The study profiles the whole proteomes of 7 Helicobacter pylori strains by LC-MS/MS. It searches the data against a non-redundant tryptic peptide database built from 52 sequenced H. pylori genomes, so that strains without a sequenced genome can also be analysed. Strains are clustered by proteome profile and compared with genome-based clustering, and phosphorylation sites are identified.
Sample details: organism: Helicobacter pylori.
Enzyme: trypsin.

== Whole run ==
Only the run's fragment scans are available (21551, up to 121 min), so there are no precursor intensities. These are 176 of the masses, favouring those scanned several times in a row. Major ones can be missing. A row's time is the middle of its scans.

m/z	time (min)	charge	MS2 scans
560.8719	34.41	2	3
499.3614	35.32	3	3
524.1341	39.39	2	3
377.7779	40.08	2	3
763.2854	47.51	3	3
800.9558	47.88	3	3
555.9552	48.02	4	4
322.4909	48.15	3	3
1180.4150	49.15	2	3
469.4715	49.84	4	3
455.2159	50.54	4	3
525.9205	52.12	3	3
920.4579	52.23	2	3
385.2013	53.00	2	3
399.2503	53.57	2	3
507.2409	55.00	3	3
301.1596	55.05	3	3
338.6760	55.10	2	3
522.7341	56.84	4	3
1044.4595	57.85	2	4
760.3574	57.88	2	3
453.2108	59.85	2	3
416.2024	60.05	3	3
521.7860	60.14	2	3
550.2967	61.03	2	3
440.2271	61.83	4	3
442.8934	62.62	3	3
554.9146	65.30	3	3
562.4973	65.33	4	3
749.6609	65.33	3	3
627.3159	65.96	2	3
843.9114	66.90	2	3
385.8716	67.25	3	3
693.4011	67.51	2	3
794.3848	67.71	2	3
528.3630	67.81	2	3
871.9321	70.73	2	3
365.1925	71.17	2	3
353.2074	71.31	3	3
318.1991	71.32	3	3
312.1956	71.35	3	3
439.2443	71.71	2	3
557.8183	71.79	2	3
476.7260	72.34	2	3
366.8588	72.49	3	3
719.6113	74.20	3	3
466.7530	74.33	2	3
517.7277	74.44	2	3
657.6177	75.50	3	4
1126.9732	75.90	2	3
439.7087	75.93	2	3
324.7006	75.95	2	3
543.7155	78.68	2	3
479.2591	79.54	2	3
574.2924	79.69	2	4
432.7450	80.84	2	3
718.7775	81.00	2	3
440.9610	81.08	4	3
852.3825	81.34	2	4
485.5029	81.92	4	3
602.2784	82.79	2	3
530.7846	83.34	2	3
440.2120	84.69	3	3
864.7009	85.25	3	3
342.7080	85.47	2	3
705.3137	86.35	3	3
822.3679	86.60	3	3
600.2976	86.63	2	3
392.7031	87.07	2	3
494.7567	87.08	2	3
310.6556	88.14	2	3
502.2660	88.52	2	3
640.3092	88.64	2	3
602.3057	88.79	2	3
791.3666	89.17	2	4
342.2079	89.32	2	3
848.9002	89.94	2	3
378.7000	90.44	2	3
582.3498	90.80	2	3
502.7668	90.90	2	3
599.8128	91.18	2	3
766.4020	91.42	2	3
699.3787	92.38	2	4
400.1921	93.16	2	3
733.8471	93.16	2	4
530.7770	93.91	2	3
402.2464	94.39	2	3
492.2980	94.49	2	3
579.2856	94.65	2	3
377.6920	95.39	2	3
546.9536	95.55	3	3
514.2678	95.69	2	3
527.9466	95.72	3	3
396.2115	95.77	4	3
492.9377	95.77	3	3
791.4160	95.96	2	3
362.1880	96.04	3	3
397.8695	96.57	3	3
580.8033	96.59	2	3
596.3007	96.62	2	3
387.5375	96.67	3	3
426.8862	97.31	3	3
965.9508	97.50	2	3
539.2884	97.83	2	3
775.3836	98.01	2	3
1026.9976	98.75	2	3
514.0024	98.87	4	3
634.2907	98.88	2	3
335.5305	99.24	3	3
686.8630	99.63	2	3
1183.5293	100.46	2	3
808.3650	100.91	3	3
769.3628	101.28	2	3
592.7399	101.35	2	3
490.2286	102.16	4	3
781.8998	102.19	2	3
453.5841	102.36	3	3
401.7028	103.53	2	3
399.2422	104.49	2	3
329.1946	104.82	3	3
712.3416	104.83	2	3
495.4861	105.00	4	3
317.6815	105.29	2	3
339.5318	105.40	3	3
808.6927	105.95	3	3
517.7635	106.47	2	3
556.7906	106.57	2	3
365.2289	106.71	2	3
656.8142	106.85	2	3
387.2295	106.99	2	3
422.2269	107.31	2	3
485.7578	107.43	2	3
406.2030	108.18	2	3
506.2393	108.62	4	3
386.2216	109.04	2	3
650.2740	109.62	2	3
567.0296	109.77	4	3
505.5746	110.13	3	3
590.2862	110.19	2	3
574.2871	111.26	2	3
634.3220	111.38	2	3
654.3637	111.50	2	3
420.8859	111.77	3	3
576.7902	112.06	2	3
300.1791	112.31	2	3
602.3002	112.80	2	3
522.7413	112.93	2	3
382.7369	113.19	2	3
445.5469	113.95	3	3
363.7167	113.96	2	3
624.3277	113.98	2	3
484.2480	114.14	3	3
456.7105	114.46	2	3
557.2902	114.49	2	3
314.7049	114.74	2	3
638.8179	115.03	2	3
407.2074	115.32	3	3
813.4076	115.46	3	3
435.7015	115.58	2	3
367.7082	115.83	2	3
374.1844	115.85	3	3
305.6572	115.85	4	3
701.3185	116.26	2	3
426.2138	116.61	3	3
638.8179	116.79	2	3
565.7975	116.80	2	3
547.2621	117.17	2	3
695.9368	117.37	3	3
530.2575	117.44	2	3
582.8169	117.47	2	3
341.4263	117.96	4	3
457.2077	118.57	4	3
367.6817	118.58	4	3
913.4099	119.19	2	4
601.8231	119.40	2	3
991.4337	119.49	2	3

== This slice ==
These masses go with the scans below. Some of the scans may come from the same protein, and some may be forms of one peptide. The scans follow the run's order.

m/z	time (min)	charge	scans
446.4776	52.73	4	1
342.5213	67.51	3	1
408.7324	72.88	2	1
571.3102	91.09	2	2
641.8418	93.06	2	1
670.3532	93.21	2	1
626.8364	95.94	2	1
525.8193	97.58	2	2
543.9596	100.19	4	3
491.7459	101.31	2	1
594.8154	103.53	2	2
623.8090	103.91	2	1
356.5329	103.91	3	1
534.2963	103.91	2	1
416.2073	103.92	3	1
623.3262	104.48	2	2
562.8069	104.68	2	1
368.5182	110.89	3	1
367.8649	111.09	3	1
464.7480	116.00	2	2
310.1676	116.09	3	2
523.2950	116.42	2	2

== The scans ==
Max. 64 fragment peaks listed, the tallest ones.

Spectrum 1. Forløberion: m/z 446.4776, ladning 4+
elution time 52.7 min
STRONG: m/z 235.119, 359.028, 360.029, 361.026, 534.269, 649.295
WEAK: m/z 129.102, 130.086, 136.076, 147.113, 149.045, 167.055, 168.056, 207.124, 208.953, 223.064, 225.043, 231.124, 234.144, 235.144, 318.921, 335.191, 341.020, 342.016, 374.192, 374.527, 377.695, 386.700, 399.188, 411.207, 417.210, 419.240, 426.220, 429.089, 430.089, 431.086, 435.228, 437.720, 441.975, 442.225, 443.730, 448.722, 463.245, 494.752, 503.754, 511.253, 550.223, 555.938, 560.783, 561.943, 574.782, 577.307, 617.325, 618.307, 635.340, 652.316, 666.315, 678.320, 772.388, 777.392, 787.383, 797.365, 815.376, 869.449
Fragment assignments: {"y(1)+": 147.113, "y(2)+": 234.144, "y(3)+": 335.191, "y(4)+": 463.245, "y(6)+": 635.340, "y(7)+": 772.388, "y(7)++": 386.700, "y(8)+": 869.449, "y(8)++": 435.228, "y(9)++": 503.754, "y(14)+++": 561.943, "b(3)+": 419.240, "b(4)+": 534.269, "b(5)+": 649.295, "b(6)+": 777.392, "b(9)++": 574.782, "b(10)+++": 417.210, "y(1)-H2O+": 129.102, "y(1)-NH3+": 130.086, "y(6)-H2O+": 617.325, "y(6)-NH3+": 618.307, "y(7)-H2O++": 377.695, "y(8)-H2O++": 426.220, "y(9)-H2O++": 494.752, "b(7)-H2O++": 448.722, "b(11)-NH3++": 652.316, "a(2)+": 235.144, "precursor-H2O++++": 441.975, "precursor-NH3++++": 442.225, "internal YRDD": 550.223, "imm Y": 136.076}
Likeliest peptide: VYRDDKHPHTAQTSK
Confidence in the match: very high
Runners-up: none close

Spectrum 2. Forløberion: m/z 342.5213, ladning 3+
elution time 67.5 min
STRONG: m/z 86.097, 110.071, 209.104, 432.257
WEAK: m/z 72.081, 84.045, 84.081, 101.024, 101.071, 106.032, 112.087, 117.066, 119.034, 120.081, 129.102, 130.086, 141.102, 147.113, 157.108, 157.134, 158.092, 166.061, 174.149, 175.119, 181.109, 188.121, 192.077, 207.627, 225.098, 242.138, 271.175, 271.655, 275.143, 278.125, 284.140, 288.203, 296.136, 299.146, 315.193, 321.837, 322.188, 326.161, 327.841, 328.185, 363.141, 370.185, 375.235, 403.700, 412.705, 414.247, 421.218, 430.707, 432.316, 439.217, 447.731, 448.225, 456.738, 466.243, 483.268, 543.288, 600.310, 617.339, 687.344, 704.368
Fragment assignments: {"y(1)+": 175.119, "y(2)+": 288.203, "y(3)+": 375.235, "y(3)++": 188.121, "y(4)+": 432.257, "y(6)+": 617.339, "y(7)+": 704.368, "y(8)++": 421.218, "y(9)++": 456.738, "b(3)+": 322.188, "b(5)+": 466.243, "b(7)++": 326.161, "y(1)-H2O+": 157.108, "y(1)-NH3+": 158.092, "y(2)-NH3+": 271.175, "y(4)-H2O+": 414.247, "y(4)-H2O++": 207.627, "y(5)-NH3+": 543.288, "y(5)-H2O++": 271.655, "y(6)-NH3+": 600.310, "y(7)-NH3+": 687.344, "y(8)-NH3++": 412.705, "y(9)-H2O++": 447.731, "b(5)-H2O+": 448.225, "a(2)+": 157.134, "internal AH-CO": 181.109, "internal AH": 209.104, "internal HS": 225.098, "internal AHS-H2O": 278.125, "internal AHS": 296.136, "imm Q-NH3": 84.045, "imm L/I": 86.097, "imm Q": 101.071, "imm H": 110.071, "imm R-NH3": 112.087}
Likeliest peptide: LAHSGQGSLR
Confidence in the match: very high
Runners-up: none close

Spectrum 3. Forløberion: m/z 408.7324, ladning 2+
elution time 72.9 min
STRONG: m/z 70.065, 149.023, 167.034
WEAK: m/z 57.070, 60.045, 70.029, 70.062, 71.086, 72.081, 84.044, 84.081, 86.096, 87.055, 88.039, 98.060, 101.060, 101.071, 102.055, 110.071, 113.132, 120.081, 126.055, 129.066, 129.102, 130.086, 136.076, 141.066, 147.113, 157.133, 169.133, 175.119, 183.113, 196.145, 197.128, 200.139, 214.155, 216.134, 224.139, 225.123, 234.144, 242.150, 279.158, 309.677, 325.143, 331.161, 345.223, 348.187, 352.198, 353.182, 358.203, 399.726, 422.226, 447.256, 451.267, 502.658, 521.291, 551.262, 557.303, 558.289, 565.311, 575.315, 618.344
Fragment assignments: {"y(1)+": 147.113, "y(2)+": 234.144, "y(3)+": 348.187, "y(4)+": 447.256, "y(5)+": 575.315, "b(2)+": 242.150, "y(1)-H2O+": 129.102, "y(1)-NH3+": 130.086, "y(2)-H2O+": 216.134, "y(3)-NH3+": 331.161, "y(5)-H2O+": 557.303, "y(5)-NH3+": 558.289, "y(5)-H2O++": 279.158, "b(2)-H2O+": 224.139, "b(2)-NH3+": 225.123, "b(3)-H2O+": 352.198, "b(3)-NH3+": 353.182, "b(4)-H2O+": 451.267, "b(5)-H2O+": 565.311, "a(1)+": 101.071, "a(2)+": 214.155, "precursor-H2O++": 399.726, "imm S": 60.045, "imm V": 72.081, "imm Q-NH3": 84.044, "imm K-NH3": 84.081, "imm L/I": 86.096, "imm N": 87.055}
Likeliest peptide: QLQVNSK
Confidence in the match: high
Runners-up: none close

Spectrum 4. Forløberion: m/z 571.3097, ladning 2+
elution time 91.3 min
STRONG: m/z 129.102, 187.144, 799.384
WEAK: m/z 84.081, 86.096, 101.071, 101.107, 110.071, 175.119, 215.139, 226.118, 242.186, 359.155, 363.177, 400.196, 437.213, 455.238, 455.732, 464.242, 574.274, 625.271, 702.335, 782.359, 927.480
Fragment assignments: {"y(1)+": 175.119, "y(3)+": 437.213, "y(4)+": 574.274, "y(5)+": 702.335, "y(6)+": 799.384, "y(6)++": 400.196, "y(7)+": 927.480, "y(7)++": 464.242, "b(2)+": 215.139, "y(6)-NH3+": 782.359, "y(7)-H2O++": 455.238, "y(7)-NH3++": 455.732, "a(2)+": 187.144, "internal PQ": 226.118, "internal LK": 242.186, "internal PQH": 363.177, "internal PQHFD": 625.271, "imm K-NH3": 84.081, "imm L/I": 86.096, "imm Q": 101.071, "imm K": 101.107, "imm H": 110.071}
Likeliest peptide: TLKPQHFDR
Confidence in the match: very high
Runners-up: none close

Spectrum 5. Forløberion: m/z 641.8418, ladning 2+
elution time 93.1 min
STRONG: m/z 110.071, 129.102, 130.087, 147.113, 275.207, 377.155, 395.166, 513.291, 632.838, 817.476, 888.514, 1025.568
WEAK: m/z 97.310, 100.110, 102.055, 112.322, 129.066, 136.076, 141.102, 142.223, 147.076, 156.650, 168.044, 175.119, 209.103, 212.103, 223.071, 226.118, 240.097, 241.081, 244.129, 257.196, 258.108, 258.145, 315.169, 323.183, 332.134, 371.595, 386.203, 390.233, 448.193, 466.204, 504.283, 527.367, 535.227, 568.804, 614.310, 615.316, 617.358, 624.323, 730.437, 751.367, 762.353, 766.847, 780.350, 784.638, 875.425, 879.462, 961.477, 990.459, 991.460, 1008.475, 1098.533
Fragment assignments: {"y(1)+": 147.113, "y(2)+": 275.207, "y(3)+": 390.233, "y(5)+": 617.358, "y(6)+": 730.437, "y(7)+": 817.476, "y(8)+": 888.514, "y(9)+": 1025.568, "y(9)++": 513.291, "b(2)+": 258.108, "b(3)+": 395.166, "b(4)+": 466.204, "b(9)+": 1008.475, "y(1)-H2O+": 129.102, "y(1)-NH3+": 130.087, "y(2)-H2O+": 257.196, "y(9)-H2O++": 504.283, "y(10)-NH3++": 568.804, "b(2)-H2O+": 240.097, "b(2)-NH3+": 241.081, "b(3)-H2O+": 377.155, "b(4)-H2O+": 448.193, "b(5)-H2O+": 535.227, "b(7)-H2O+": 762.353, "b(8)-H2O+": 875.425, "b(9)-H2O+": 990.459, "a(1)+": 102.055, "precursor-H2O++": 632.838, "internal HA": 209.103, "internal DK": 244.129, "internal ASLN": 386.203, "imm H": 110.071}
Likeliest peptide: EQHASLNLDKK
Confidence in the match: very high
Runners-up: none close

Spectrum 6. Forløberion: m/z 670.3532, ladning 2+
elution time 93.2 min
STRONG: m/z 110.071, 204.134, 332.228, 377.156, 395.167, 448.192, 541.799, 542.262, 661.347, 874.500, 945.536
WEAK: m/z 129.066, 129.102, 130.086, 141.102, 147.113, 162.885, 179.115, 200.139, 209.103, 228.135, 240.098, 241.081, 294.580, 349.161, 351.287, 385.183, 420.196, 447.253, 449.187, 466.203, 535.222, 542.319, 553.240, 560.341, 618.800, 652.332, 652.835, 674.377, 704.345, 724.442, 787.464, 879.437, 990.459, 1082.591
Compared with scan 5, this peptide measures about 57.02 Da heavier. Recurring here: scan 5's b(3)+, b(4)+ and y(1)+. Moved by the same mass: scan 5's y(2)+ to 332.228, y(3)+ to 447.253, y(5)+ to 674.377, y(6)+ to 787.464, y(7)+ to 874.500.
Fragment assignments: {"y(1)+": 147.113, "y(2)+": 332.228, "y(3)+": 447.253, "y(4)+": 560.341, "y(5)+": 674.377, "y(6)+": 787.464, "y(7)+": 874.500, "y(8)+": 945.536, "y(9)+": 1082.591, "y(9)++": 541.799, "b(3)+": 395.167, "b(4)+": 466.203, "b(5)+": 553.240, "y(1)-H2O+": 129.102, "y(1)-NH3+": 130.086, "b(2)-H2O+": 240.098, "b(2)-NH3+": 241.081, "b(3)-H2O+": 377.156, "b(4)-H2O+": 448.192, "b(5)-H2O+": 535.222, "b(9)-H2O+": 990.459, "precursor-H2O++": 661.347, "internal LN-CO": 200.139, "internal HA": 209.103, "internal LN": 228.135, "imm H": 110.071}
Likeliest peptide: EQHASLNLDK[+57.0215]K
Confidence in the match: moderate
Runners-up: none close

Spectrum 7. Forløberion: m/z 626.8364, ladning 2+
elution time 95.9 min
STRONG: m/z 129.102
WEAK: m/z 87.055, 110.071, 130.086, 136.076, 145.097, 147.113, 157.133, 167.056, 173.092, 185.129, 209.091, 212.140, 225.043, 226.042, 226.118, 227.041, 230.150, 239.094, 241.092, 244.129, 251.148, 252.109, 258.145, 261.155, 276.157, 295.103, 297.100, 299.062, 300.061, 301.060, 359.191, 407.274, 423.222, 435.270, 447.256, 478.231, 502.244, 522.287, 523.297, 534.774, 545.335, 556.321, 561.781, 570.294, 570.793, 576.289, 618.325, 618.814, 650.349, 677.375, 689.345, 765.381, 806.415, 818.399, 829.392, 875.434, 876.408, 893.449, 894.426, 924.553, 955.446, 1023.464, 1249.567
Fragment assignments: {"y(1)+": 147.113, "y(2)+": 261.155, "y(4)+": 447.256, "y(7)+": 818.399, "y(8)+": 955.446, "y(8)++": 478.231, "y(9)++": 534.774, "y(10)++": 570.294, "b(2)+": 185.129, "b(4)+": 435.270, "b(6)+": 677.375, "b(7)+": 806.415, "b(8)+": 893.449, "y(1)-H2O+": 129.102, "y(1)-NH3+": 130.086, "y(2)-NH3+": 244.129, "y(10)-NH3++": 561.781, "b(8)-H2O+": 875.434, "b(8)-NH3+": 876.408, "a(2)+": 157.133, "a(4)+": 407.274, "precursor-NH3++": 618.325, "internal LH": 251.148, "internal HN": 252.109, "imm N": 87.055, "imm H": 110.071, "y(10)++ isotope": 570.793}
Likeliest peptide: IALHNQESVNK
Confidence in the match: very high
Runners-up: none close

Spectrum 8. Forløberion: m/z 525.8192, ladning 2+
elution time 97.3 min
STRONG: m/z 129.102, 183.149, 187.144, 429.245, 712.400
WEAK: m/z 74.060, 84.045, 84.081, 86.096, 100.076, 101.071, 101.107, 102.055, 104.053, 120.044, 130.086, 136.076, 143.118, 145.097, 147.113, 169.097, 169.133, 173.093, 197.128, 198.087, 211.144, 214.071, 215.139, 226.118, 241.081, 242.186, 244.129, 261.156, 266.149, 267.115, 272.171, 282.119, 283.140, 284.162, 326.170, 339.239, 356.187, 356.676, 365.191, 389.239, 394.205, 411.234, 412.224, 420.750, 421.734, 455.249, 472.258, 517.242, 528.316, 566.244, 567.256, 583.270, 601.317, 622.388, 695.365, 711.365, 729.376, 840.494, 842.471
Fragment assignments: {"y(1)+": 147.113, "y(2)+": 261.156, "y(4)+": 429.245, "y(5)+": 528.316, "y(7)+": 712.400, "y(8)+": 840.494, "y(8)++": 420.750, "b(2)+": 211.144, "b(3)+": 339.239, "b(6)+": 622.388, "y(1)-H2O+": 129.102, "y(1)-NH3+": 130.086, "y(2)-NH3+": 244.129, "y(4)-H2O+": 411.234, "y(7)-NH3+": 695.365, "a(2)+": 183.149, "internal PSV-H2O": 266.149, "internal PAN": 283.140, "internal PSV": 284.162, "imm K-NH3": 84.081, "imm L/I": 86.096, "imm K": 101.107}
Likeliest peptide: PLKPSVPANK
Confidence in the match: very high
Runners-up: none close

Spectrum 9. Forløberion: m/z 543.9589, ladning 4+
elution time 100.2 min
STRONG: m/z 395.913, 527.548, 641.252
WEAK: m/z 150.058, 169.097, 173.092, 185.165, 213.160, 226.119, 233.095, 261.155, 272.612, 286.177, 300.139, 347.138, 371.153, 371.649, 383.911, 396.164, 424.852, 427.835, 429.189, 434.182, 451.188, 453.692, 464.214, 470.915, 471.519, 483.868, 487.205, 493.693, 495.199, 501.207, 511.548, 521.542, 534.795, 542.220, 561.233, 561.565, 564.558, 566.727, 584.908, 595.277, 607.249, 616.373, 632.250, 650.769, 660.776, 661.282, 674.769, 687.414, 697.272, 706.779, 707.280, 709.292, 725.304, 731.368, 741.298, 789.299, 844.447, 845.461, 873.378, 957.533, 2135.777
Fragment assignments: no ion series assigned
Likeliest peptide: unidentified

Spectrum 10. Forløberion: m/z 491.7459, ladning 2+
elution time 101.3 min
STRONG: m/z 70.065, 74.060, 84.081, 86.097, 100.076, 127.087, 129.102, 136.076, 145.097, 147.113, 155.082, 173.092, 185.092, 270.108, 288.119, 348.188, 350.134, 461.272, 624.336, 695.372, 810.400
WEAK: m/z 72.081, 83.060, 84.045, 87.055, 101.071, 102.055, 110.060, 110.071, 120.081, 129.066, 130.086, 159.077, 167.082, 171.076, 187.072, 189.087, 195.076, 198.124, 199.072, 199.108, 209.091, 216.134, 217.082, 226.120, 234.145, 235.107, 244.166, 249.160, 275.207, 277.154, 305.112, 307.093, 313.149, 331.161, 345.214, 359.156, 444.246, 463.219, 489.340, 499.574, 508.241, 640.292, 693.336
Fragment assignments: {"y(1)+": 147.113, "y(2)+": 234.145, "y(3)+": 348.188, "y(4)+": 461.272, "y(5)+": 624.336, "y(6)+": 695.372, "y(7)+": 810.400, "b(2)+": 173.092, "b(3)+": 288.119, "b(4)+": 359.156, "y(1)-H2O+": 129.102, "y(1)-NH3+": 130.086, "y(2)-H2O+": 216.134, "y(3)-NH3+": 331.161, "y(4)-NH3+": 444.246, "b(2)-H2O+": 155.082, "b(3)-H2O+": 270.108, "a(2)+": 145.097, "internal DA-CO": 159.077, "internal DA": 187.072, "internal TD-CO": 189.087, "internal TD-H2O": 199.072, "internal TD": 217.082, "internal AY": 235.107, "internal YI-CO": 249.160, "internal YI": 277.154, "internal DAY": 350.134, "internal DAYI": 463.219, "imm T": 74.060, "imm K-NH3": 84.081, "imm L/I": 86.097, "imm N": 87.055, "imm Y": 136.076}
Likeliest peptide: ATDAYINSK
Confidence in the match: very high
Runners-up: none close

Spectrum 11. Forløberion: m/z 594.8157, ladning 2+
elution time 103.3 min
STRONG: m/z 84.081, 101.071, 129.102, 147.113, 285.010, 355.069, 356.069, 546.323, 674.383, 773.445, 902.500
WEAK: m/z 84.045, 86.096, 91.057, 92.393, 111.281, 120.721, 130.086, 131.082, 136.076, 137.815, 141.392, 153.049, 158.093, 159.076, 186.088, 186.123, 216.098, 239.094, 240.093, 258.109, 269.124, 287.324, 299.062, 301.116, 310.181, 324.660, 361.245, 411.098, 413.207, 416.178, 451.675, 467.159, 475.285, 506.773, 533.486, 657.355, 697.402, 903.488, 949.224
Fragment assignments: {"y(1)+": 147.113, "y(3)+": 361.245, "y(4)+": 475.285, "y(5)+": 546.323, "y(6)+": 674.383, "y(7)+": 773.445, "y(8)+": 902.500, "b(2)+": 159.076, "b(4)+": 416.178, "y(1)-H2O+": 129.102, "y(1)-NH3+": 130.086, "y(6)-NH3+": 657.355, "y(9)-H2O++": 506.773, "b(3)-H2O+": 269.124, "a(2)+": 131.082, "internal AN-CO": 158.093, "internal AN": 186.088, "internal SQ": 216.098, "internal QE": 258.109, "imm E-H2O": 84.045, "imm K-NH3": 84.081, "imm L/I": 86.096, "imm Q": 101.071}
Likeliest peptide: ASQEVQANTLK
Confidence in the match: very high
Runners-up: none close

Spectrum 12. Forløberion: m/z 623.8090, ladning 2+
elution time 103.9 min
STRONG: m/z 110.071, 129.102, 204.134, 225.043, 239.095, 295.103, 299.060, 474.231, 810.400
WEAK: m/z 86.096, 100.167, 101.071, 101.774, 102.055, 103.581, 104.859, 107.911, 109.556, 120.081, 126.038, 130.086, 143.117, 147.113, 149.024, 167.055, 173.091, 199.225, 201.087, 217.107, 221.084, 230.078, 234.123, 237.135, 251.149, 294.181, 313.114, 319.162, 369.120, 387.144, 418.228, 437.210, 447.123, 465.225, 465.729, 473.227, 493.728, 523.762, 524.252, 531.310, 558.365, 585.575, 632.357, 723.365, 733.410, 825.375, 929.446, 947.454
Fragment assignments: {"y(1)+": 147.113, "y(2)+": 294.181, "y(6)+": 723.365, "y(7)+": 810.400, "y(8)+": 947.454, "y(8)++": 474.231, "y(9)++": 523.762, "b(2)+": 201.087, "b(4)+": 437.210, "b(5)+": 524.252, "b(8)+": 825.375, "y(1)-H2O+": 129.102, "y(1)-NH3+": 130.086, "y(8)-H2O+": 929.446, "y(8)-H2O++": 465.225, "a(2)+": 173.091, "imm Q": 101.071, "imm E": 102.055, "imm H": 110.071, "imm F": 120.081, "y(8)-H2O++ isotope": 465.729}
Likeliest peptide: AEVHSATEQFK
Confidence in the match: very high
Runners-up: none close

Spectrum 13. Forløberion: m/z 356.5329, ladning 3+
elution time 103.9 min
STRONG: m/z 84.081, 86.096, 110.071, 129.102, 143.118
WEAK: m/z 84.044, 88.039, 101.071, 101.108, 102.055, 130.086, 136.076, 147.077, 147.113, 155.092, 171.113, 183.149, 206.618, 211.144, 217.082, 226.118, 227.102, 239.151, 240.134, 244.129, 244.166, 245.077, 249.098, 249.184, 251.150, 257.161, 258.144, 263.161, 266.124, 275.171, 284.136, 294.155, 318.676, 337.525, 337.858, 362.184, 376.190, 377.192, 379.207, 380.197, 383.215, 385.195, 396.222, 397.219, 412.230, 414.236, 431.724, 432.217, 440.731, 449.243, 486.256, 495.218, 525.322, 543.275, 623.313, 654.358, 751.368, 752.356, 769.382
Fragment assignments: {"y(1)+": 147.113, "y(2)+": 275.171, "y(3)+": 412.230, "y(3)++": 206.618, "y(4)++": 263.161, "y(5)+": 654.358, "y(6)+": 769.382, "y(6)++": 385.195, "y(7)++": 449.243, "y(8)+++": 337.525, "b(2)+": 171.113, "b(4)+": 414.236, "b(5)+": 543.275, "y(1)-H2O+": 129.102, "y(1)-NH3+": 130.086, "y(2)-H2O+": 257.161, "y(2)-NH3+": 258.144, "y(5)-H2O++": 318.676, "y(6)-H2O+": 751.368, "y(6)-NH3+": 752.356, "y(6)-H2O++": 376.190, "y(7)-NH3++": 440.731, "b(4)-H2O+": 396.222, "a(2)+": 143.118, "internal DE-CO": 217.082, "internal KD": 244.129, "internal DE": 245.077, "internal LH": 251.150, "internal HQ": 266.124, "internal LHQ": 379.207, "internal LKDE": 486.256, "internal DELH": 495.218, "imm E-H2O": 84.044, "imm K-NH3": 84.081, "imm L/I": 86.096, "imm D": 88.039, "imm Q": 101.071, "imm K": 101.108, "imm E": 102.055, "imm H": 110.071, "y(8)+++ isotope": 337.858}
Likeliest peptide: GLKDELHQK
Confidence in the match: very high
Runners-up: none close

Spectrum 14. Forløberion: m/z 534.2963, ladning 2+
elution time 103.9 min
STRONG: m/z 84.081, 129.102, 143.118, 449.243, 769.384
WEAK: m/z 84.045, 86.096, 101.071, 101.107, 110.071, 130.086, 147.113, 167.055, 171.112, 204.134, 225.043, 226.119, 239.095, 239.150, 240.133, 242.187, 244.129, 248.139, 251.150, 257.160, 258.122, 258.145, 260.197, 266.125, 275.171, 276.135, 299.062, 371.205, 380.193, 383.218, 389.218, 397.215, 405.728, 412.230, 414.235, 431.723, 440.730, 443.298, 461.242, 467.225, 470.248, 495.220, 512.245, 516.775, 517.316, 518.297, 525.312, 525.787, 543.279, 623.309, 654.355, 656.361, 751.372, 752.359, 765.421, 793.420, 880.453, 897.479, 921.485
The same neutral mass as scan 13, at another charge and at about the same time. Shared peaks include that scan's b(4)+, b(5)+, y(1)+, y(2)+, y(3)+, y(5)+, y(6)+ and y(7)++.
Fragment assignments: {"y(1)+": 147.113, "y(2)+": 275.171, "y(3)+": 412.230, "y(4)+": 525.312, "y(5)+": 654.355, "y(6)+": 769.384, "y(7)+": 897.479, "y(7)++": 449.243, "b(2)+": 171.112, "b(4)+": 414.235, "b(5)+": 543.279, "b(6)+": 656.361, "b(7)+": 793.420, "b(7)++": 397.215, "b(8)+": 921.485, "b(8)++": 461.242, "y(1)-H2O+": 129.102, "y(1)-NH3+": 130.086, "y(2)-H2O+": 257.160, "y(2)-NH3+": 258.145, "y(6)-H2O+": 751.372, "y(6)-NH3+": 752.359, "y(7)-NH3+": 880.453, "y(7)-NH3++": 440.730, "a(2)+": 143.118, "a(7)+": 765.421, "precursor-NH3++": 525.787, "internal LK": 242.187, "internal KD": 244.129, "internal LH": 251.150, "internal HQ": 266.125, "internal ELH": 380.193, "internal DELH": 495.220, "imm E-H2O": 84.045, "imm K-NH3": 84.081, "imm L/I": 86.096, "imm Q": 101.071, "imm K": 101.107, "imm H": 110.071}
Likeliest peptide: GLKDELHQK
Confidence in the match: very high
Runners-up: none close

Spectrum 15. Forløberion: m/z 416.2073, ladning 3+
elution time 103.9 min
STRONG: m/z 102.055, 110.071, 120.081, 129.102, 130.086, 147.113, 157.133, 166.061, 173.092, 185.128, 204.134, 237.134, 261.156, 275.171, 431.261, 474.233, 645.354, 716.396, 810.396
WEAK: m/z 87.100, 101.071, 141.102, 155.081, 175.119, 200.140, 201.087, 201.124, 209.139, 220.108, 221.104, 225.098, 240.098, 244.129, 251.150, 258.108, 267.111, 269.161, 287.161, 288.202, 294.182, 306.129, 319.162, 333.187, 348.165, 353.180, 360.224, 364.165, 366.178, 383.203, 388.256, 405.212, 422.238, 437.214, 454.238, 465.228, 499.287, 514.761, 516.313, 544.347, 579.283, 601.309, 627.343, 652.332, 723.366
The same neutral mass as scan 12, at another charge and at about the same time. Shared peaks include that scan's b(2)+, b(4)+, y(1)+, y(2)+, y(6)+, y(7)+ and y(8)++.
Fragment assignments: {"y(1)+": 147.113, "y(2)+": 294.182, "y(3)+": 422.238, "y(5)+": 652.332, "y(6)+": 723.366, "y(7)+": 810.396, "y(8)++": 474.233, "b(2)+": 201.087, "b(4)+": 437.214, "y(1)-H2O+": 129.102, "y(1)-NH3+": 130.086, "y(3)-NH3+": 405.212, "y(6)-H2O++": 353.180, "y(8)-H2O++": 465.228, "y(9)-H2O++": 514.761, "y(10)-H2O++": 579.283, "a(2)+": 173.092, "internal EVH-H2O": 348.165, "internal EVH": 366.178, "imm Q": 101.071, "imm E": 102.055, "imm H": 110.071, "imm F": 120.081}
Likeliest peptide: AEVHSATEQFK
Confidence in the match: very high
Runners-up: none close

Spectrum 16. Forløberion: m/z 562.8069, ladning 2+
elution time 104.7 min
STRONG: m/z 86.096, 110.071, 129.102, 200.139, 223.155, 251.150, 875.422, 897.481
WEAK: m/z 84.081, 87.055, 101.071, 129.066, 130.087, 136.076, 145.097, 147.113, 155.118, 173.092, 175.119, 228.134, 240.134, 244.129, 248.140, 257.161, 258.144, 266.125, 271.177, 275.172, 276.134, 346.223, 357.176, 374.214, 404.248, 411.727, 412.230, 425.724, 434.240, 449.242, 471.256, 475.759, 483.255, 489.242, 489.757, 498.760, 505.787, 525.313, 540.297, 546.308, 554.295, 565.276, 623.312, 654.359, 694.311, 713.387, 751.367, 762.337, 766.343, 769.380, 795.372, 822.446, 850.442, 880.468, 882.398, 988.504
Compared with scan 14, the neutral mass is about 57.02 Da heavier. The peaks in common include that scan's y(1)+, y(2)+, y(3)+, y(4)+, y(5)+, y(6)+, y(7)+ and y(7)++. Shifted by that mass, divided by the ion's charge: scan 14's b(2)+ to 228.134, b(4)+ to 471.256, b(6)+ to 713.387, b(7)+ to 850.442, b(7)++ to 425.724.
Fragment assignments: {"y(1)+": 147.113, "y(2)+": 275.172, "y(3)+": 412.230, "y(4)+": 525.313, "y(5)+": 654.359, "y(6)+": 769.380, "y(7)+": 897.481, "y(7)++": 449.242, "y(8)++": 505.787, "b(2)+": 228.134, "b(4)+": 471.256, "b(6)+": 713.387, "b(7)+": 850.442, "b(7)++": 425.724, "b(8)++": 489.757, "y(1)-H2O+": 129.102, "y(1)-NH3+": 130.087, "y(2)-H2O+": 257.161, "y(2)-NH3+": 258.144, "y(6)-H2O+": 751.367, "a(1)+": 87.055, "a(2)+": 200.139, "a(7)+": 822.446, "precursor-NH3++": 554.295, "internal LH-CO": 223.155, "internal KD": 244.129, "internal LH": 251.150, "internal HQ": 266.125, "imm K-NH3": 84.081, "imm L/I": 86.096, "imm Q": 101.071, "imm H": 110.071}
Likeliest peptide: [+57.0215]-GLKDELHQK
Confidence in the match: moderate
Runners-up: none close

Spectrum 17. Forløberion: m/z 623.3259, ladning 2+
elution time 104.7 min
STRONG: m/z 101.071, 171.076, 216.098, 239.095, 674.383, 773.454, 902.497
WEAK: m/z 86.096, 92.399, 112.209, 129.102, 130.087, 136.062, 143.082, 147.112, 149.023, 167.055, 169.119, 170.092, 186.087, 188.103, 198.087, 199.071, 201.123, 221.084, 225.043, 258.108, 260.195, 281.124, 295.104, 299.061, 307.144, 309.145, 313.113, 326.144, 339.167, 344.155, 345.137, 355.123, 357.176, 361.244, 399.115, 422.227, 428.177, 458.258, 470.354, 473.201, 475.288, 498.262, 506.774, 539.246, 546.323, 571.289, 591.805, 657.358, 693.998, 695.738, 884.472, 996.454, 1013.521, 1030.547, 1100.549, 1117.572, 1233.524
Relative to scan 11, the neutral mass is about 57.02 Da heavier. Shared peaks include that scan's y(1)+, y(3)+, y(4)+, y(5)+, y(6)+, y(7)+ and y(8)+. Moved by the same mass: that scan's b(2)+ to 216.098, b(4)+ to 473.201.
Fragment assignments: {"y(1)+": 147.112, "y(2)+": 260.195, "y(3)+": 361.244, "y(4)+": 475.288, "y(5)+": 546.323, "y(6)+": 674.383, "y(7)+": 773.454, "y(8)+": 902.497, "y(9)+": 1030.547, "y(10)+": 1117.572, "b(2)+": 216.098, "b(3)+": 344.155, "b(4)+": 473.201, "y(1)-H2O+": 129.102, "y(1)-NH3+": 130.087, "y(4)-NH3+": 458.258, "y(6)-NH3+": 657.358, "y(8)-H2O+": 884.472, "y(9)-NH3+": 1013.521, "y(9)-H2O++": 506.774, "y(10)-NH3+": 1100.549, "b(2)-H2O+": 198.087, "b(3)-H2O+": 326.144, "a(1)+": 101.071, "a(2)+": 188.103, "internal AN": 186.087, "internal QE": 258.108, "internal QEV-H2O": 339.167, "internal SQE": 345.137, "internal QEV": 357.176, "imm L/I": 86.096}
Likeliest peptide: [+57.0215]-ASQEVQANTLK
Confidence in the match: high
Runners-up: none close

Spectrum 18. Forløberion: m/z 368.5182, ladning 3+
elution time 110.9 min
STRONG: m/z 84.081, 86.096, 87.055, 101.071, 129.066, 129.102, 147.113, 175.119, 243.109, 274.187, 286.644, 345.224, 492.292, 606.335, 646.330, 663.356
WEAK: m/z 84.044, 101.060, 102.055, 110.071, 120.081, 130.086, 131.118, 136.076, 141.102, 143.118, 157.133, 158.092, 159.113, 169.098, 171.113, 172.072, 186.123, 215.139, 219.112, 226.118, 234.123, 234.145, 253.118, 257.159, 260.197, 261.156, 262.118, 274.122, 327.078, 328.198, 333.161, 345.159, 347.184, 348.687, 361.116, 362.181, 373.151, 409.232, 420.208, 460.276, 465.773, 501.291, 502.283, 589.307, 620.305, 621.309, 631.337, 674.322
Fragment assignments: {"y(1)+": 147.113, "y(2)+": 234.145, "y(1)-H2O+": 129.102, "y(1)-NH3+": 130.086, "y(6)-H2O++": 348.687, "a(3)+": 362.181, "precursor-CH4SO+++": 347.184, "imm E-H2O": 84.044, "imm K-NH3": 84.081, "imm L/I": 86.096, "imm E": 102.055, "imm H": 110.071}
Likeliest peptide: M[+15.9949]ELETHLSK
Confidence in the match: low
Runners-up: TEKAGYGYSK (very low)
More than one peptide fits the precursor and some of the fragments.

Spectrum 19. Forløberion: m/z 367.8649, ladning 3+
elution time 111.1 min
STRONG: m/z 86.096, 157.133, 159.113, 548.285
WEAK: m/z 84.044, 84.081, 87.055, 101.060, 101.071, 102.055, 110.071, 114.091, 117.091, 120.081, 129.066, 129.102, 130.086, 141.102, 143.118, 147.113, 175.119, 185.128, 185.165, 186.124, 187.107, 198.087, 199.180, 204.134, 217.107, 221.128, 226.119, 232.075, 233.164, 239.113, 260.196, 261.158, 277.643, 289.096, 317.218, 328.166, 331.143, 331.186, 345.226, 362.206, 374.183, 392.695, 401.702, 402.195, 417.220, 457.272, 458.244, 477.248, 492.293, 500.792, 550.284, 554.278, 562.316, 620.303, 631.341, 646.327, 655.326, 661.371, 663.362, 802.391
Fragment assignments: {"y(1)+": 175.119, "y(3)+": 417.220, "y(4)+": 554.278, "y(4)++": 277.643, "y(5)+": 655.326, "y(5)++": 328.166, "y(6)+": 802.391, "y(6)++": 401.702, "y(7)++": 458.244, "b(2)+": 187.107, "y(6)-H2O++": 392.695, "a(2)+": 159.113, "internal IF-CO": 233.164, "internal TH": 239.113, "internal IF": 261.158, "internal IFT": 362.206, "imm Q-NH3": 84.044, "imm L/I": 86.096, "imm N": 87.055, "imm Q": 101.071, "imm H": 110.071, "imm F": 120.081}
Likeliest peptide: SVIFTHNQR
Confidence in the match: very high
Runners-up: none close

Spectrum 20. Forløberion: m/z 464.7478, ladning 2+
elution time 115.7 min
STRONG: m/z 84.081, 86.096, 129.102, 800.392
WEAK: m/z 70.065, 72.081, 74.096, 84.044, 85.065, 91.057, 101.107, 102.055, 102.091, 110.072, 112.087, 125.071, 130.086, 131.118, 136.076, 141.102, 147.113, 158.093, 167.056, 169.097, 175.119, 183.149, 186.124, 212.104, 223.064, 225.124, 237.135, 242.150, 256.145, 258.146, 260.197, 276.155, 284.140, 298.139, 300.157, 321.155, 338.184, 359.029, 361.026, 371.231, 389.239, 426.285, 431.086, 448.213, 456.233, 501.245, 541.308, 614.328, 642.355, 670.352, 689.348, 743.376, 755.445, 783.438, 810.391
Fragment assignments: {"y(1)+": 175.119, "y(2)+": 338.184, "y(3)+": 501.245, "y(4)+": 614.328, "y(5)+": 743.376, "y(6)+": 800.392, "b(2)+": 186.124, "y(1)-NH3+": 158.093, "y(2)-NH3+": 321.155, "b(2)-NH3+": 169.097, "b(3)-NH3+": 298.139, "a(1)+": 101.107, "precursor-NH3++": 456.233, "internal GEL": 300.157, "imm E-H2O": 84.044, "imm K-NH3": 84.081, "imm L/I": 86.096, "imm E": 102.055, "imm R-NH3": 112.087, "imm Y": 136.076}
Likeliest peptide: KGELYYR
Confidence in the match: very high
Runners-up: none close

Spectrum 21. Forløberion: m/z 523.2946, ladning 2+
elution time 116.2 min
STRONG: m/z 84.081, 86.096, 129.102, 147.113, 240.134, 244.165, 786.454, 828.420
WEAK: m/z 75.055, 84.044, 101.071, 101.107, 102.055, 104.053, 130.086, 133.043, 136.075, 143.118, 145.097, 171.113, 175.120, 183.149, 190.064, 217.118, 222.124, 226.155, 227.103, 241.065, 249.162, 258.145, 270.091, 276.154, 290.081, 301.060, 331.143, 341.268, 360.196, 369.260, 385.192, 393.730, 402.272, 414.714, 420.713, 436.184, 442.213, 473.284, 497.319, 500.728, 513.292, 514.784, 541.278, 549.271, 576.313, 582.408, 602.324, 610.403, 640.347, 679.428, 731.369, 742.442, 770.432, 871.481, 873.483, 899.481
Fragment assignments: {"y(1)+": 147.113, "y(2)+": 276.154, "y(3)+": 436.184, "y(4)+": 549.271, "b(3)+": 369.260, "b(4)+": 497.319, "b(4)++": 249.162, "b(5)+": 610.403, "b(6)+": 770.432, "b(7)+": 899.481, "y(1)-H2O+": 129.102, "y(1)-NH3+": 130.086, "y(2)-H2O+": 258.145, "a(3)+": 341.268, "a(5)+": 582.408, "a(6)+": 742.442, "a(7)+": 871.481, "precursor-NH3++": 514.784, "imm E-H2O": 84.044, "imm K-NH3": 84.081, "imm L/I": 86.096, "imm Q": 101.071, "imm K": 101.107, "imm E": 102.055, "imm C(cam)": 133.043}
Likeliest peptide: RVIQLC[+57.0215]EK
Confidence in the match: very high
Runners-up: none close

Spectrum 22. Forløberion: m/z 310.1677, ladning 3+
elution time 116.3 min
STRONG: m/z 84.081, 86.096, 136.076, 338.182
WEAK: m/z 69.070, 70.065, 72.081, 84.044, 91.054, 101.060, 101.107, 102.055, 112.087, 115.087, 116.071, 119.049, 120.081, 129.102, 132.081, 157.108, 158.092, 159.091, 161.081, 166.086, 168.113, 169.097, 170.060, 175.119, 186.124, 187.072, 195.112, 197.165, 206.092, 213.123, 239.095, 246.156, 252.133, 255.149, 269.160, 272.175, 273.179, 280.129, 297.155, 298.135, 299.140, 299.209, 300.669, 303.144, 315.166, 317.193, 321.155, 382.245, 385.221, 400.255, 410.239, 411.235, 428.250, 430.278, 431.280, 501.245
The same neutral mass as scan 20, at another charge. Recurring here: that scan's b(2)+, y(1)+, y(2)+ and y(3)+.
Fragment assignments: {"y(1)+": 175.119, "y(2)+": 338.182, "y(3)+": 501.245, "b(2)+": 186.124, "b(3)+": 315.166, "b(4)+": 428.250, "y(1)-H2O+": 157.108, "y(1)-NH3+": 158.092, "y(2)-NH3+": 321.155, "y(2)-NH3++": 161.081, "b(2)-H2O+": 168.113, "b(2)-NH3+": 169.097, "b(3)-H2O+": 297.155, "b(4)-H2O+": 410.239, "a(1)+": 101.107, "a(4)+": 400.255, "internal GE": 187.072, "imm E-H2O": 84.044, "imm K-NH3": 84.081, "imm L/I": 86.096, "imm E": 102.055, "imm R-NH3": 112.087, "imm Y": 136.076}
Likeliest peptide: KGELYYR
Confidence in the match: very high
Runners-up: none close

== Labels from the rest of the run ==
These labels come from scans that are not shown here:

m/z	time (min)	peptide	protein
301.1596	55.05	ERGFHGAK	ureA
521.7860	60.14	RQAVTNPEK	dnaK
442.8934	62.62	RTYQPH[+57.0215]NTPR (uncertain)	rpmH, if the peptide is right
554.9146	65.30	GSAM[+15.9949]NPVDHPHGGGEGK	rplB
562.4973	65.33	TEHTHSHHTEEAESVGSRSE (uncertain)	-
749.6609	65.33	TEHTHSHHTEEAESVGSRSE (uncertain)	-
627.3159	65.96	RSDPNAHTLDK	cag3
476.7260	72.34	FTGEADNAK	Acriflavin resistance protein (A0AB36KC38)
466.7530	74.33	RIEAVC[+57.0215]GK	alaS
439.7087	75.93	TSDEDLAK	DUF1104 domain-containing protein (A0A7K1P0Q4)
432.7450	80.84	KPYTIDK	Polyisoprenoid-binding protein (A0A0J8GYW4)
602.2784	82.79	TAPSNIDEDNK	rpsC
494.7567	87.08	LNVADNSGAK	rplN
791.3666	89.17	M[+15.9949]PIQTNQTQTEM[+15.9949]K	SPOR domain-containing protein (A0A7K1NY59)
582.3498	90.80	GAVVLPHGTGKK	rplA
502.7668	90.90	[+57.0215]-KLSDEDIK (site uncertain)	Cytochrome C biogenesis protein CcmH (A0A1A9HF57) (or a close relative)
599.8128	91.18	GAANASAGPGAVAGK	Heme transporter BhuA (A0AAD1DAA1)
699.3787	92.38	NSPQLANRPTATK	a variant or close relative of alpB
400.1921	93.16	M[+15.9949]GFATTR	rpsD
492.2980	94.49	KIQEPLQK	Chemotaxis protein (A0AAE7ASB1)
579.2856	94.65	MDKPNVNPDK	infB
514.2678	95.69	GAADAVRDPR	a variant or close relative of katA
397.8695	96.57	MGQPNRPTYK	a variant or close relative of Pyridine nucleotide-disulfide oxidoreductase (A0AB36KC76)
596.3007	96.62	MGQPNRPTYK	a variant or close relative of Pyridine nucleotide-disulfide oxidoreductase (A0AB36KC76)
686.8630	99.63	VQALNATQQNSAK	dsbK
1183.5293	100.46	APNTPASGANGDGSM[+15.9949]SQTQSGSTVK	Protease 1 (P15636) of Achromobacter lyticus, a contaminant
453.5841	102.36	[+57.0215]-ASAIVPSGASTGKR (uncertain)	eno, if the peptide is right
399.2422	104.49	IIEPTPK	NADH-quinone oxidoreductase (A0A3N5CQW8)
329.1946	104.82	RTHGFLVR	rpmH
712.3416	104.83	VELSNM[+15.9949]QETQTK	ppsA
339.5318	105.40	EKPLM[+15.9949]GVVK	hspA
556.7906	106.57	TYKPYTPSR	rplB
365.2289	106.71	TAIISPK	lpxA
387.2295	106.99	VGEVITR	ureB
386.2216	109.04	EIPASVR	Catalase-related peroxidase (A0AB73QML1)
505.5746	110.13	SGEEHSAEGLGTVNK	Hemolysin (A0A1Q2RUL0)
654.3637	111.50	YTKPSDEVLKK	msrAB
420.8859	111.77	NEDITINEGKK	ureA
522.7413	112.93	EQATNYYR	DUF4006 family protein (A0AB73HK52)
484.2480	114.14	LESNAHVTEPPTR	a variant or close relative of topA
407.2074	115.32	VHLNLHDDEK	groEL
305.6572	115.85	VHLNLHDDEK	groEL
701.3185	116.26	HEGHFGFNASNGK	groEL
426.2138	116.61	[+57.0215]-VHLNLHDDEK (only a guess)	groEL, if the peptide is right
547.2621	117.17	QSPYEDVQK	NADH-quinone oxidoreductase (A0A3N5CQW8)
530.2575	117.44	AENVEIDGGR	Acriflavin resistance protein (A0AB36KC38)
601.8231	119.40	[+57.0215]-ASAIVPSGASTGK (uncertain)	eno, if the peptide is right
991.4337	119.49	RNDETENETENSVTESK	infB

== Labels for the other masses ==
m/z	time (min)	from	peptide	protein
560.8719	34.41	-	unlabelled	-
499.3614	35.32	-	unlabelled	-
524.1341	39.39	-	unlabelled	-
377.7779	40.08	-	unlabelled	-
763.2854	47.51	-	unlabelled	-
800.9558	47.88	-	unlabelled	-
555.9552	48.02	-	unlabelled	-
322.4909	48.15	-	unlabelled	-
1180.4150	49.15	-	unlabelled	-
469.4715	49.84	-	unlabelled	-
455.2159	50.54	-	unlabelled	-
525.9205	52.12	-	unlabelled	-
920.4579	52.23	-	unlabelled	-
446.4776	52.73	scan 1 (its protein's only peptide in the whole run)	VYRDDKHPHTAQTSK	rplM (rests on one peptide)
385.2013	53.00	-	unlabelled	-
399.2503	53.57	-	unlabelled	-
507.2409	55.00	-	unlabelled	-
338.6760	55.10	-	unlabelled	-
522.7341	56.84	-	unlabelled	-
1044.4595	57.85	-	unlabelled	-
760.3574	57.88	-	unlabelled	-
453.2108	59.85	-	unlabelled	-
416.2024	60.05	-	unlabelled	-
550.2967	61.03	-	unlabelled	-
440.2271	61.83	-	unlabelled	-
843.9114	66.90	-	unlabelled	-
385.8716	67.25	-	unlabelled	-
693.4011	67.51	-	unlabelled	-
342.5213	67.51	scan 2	LAHSGQGSLR	dnaX
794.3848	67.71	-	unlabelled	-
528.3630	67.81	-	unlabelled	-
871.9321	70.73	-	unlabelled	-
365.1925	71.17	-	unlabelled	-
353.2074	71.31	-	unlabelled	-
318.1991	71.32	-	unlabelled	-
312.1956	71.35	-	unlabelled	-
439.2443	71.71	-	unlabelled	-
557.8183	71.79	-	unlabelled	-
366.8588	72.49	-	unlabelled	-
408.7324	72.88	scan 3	QLQVNSK	Tetratricopeptide repeat protein (A0A2A6XGL9)
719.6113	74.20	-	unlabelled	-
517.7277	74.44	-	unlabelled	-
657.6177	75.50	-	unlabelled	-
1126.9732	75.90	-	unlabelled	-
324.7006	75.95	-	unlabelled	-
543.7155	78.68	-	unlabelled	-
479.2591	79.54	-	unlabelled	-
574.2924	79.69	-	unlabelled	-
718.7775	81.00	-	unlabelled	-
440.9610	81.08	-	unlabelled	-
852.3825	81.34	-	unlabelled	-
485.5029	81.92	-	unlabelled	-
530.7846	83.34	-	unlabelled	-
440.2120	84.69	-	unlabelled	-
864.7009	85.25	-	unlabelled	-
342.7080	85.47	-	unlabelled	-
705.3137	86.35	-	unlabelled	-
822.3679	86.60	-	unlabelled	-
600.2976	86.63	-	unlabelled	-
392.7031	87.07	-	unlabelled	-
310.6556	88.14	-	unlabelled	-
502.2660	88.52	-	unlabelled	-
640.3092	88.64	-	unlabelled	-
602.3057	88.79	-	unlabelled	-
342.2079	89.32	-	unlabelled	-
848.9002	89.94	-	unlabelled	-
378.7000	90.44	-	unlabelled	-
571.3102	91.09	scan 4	TLKPQHFDR	tpiA
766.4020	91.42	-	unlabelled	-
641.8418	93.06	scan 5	EQHASLNLDKK	rplI
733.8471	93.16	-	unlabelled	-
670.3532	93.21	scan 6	EQHASLNLDK[+57.0215]K (uncertain)	rplI, if the peptide is right
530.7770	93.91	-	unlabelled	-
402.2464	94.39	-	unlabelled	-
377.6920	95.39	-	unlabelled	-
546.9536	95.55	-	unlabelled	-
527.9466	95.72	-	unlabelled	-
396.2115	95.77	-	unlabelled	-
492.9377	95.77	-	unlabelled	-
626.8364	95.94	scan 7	IALHNQESVNK	site-specific DNA-methyltransferase (adenine-specific) (A0A1Q9J9G4)
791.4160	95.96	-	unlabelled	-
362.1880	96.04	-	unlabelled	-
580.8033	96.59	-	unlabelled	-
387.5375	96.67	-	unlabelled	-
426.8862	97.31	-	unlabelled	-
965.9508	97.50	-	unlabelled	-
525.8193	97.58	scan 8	PLKPSVPANK	Tetratricopeptide repeat protein (A0A2A6XGL9)
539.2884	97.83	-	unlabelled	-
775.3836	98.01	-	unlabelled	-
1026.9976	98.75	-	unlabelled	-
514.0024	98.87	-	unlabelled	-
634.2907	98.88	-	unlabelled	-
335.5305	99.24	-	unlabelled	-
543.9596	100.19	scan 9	unlabelled	-
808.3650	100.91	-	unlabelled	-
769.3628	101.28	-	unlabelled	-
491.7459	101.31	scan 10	ATDAYINSK	Penta-phosphate guanosine-3'-pyrophosphohydrolase (A0A1Q9J9R2)
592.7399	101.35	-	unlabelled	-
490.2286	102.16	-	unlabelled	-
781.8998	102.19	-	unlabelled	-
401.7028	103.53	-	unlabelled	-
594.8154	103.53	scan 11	ASQEVQANTLK	Tetratricopeptide repeat protein (A0A2A6XGL9)
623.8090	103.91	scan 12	AEVHSATEQFK	nuoI
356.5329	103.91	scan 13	GLKDELHQK	gltA
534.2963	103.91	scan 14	GLKDELHQK	gltA
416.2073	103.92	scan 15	AEVHSATEQFK	nuoI
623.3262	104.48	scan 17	[+57.0215]-ASQEVQANTLK	Tetratricopeptide repeat protein (A0A2A6XGL9)
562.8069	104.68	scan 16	[+57.0215]-GLKDELHQK (uncertain)	gltA, if the peptide is right
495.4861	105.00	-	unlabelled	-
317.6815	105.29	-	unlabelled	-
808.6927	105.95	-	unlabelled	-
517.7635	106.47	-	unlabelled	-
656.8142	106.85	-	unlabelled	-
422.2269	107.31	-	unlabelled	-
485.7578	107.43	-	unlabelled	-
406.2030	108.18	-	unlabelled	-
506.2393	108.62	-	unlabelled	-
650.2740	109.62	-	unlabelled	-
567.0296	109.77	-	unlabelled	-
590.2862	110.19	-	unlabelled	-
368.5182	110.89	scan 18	M[+15.9949]ELETHLSK (only a guess)	hemA, if the peptide is right
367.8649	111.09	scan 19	SVIFTHNQR	Bifunctional diaminohydroxyphosphoribosylaminopyrimidine deaminase/5-amino-6-(5-phosphoribosylamino)uracil reductase (A0ABD6HHX0)
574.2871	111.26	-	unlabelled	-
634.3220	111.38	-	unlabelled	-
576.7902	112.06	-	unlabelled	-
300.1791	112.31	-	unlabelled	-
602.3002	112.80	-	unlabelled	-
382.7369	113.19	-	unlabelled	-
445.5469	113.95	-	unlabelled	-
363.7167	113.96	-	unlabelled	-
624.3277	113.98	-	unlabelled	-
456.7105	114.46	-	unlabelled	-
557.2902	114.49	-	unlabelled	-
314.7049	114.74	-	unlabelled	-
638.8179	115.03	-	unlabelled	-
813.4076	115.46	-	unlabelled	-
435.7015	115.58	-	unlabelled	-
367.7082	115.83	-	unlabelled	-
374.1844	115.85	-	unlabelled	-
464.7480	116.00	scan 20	KGELYYR	gltA
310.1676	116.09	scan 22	KGELYYR	gltA
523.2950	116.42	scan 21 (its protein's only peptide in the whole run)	RVIQLC[+57.0215]EK	Ferrochelatase (A0A7Z6STH0) (rests on one peptide)
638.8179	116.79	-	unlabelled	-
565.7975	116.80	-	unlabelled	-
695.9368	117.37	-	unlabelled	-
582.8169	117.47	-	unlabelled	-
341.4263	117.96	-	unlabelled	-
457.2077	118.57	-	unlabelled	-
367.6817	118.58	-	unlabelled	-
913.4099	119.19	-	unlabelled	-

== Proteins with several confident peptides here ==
- Scans 3, 8, 11 and 17: 3 peptides of Tetratricopeptide repeat protein (BB413_05015, A0A2A6XGL9). These scans cover residues 38-44, 97-107 and 169-178 of its 334 residues.
- Scans 13, 14, 20 and 22: 2 peptides of Citrate synthase (gltA, P56062). These scans cover residues 63-69 and 329-337 of its 426 residues. Scan 16 may belong here too.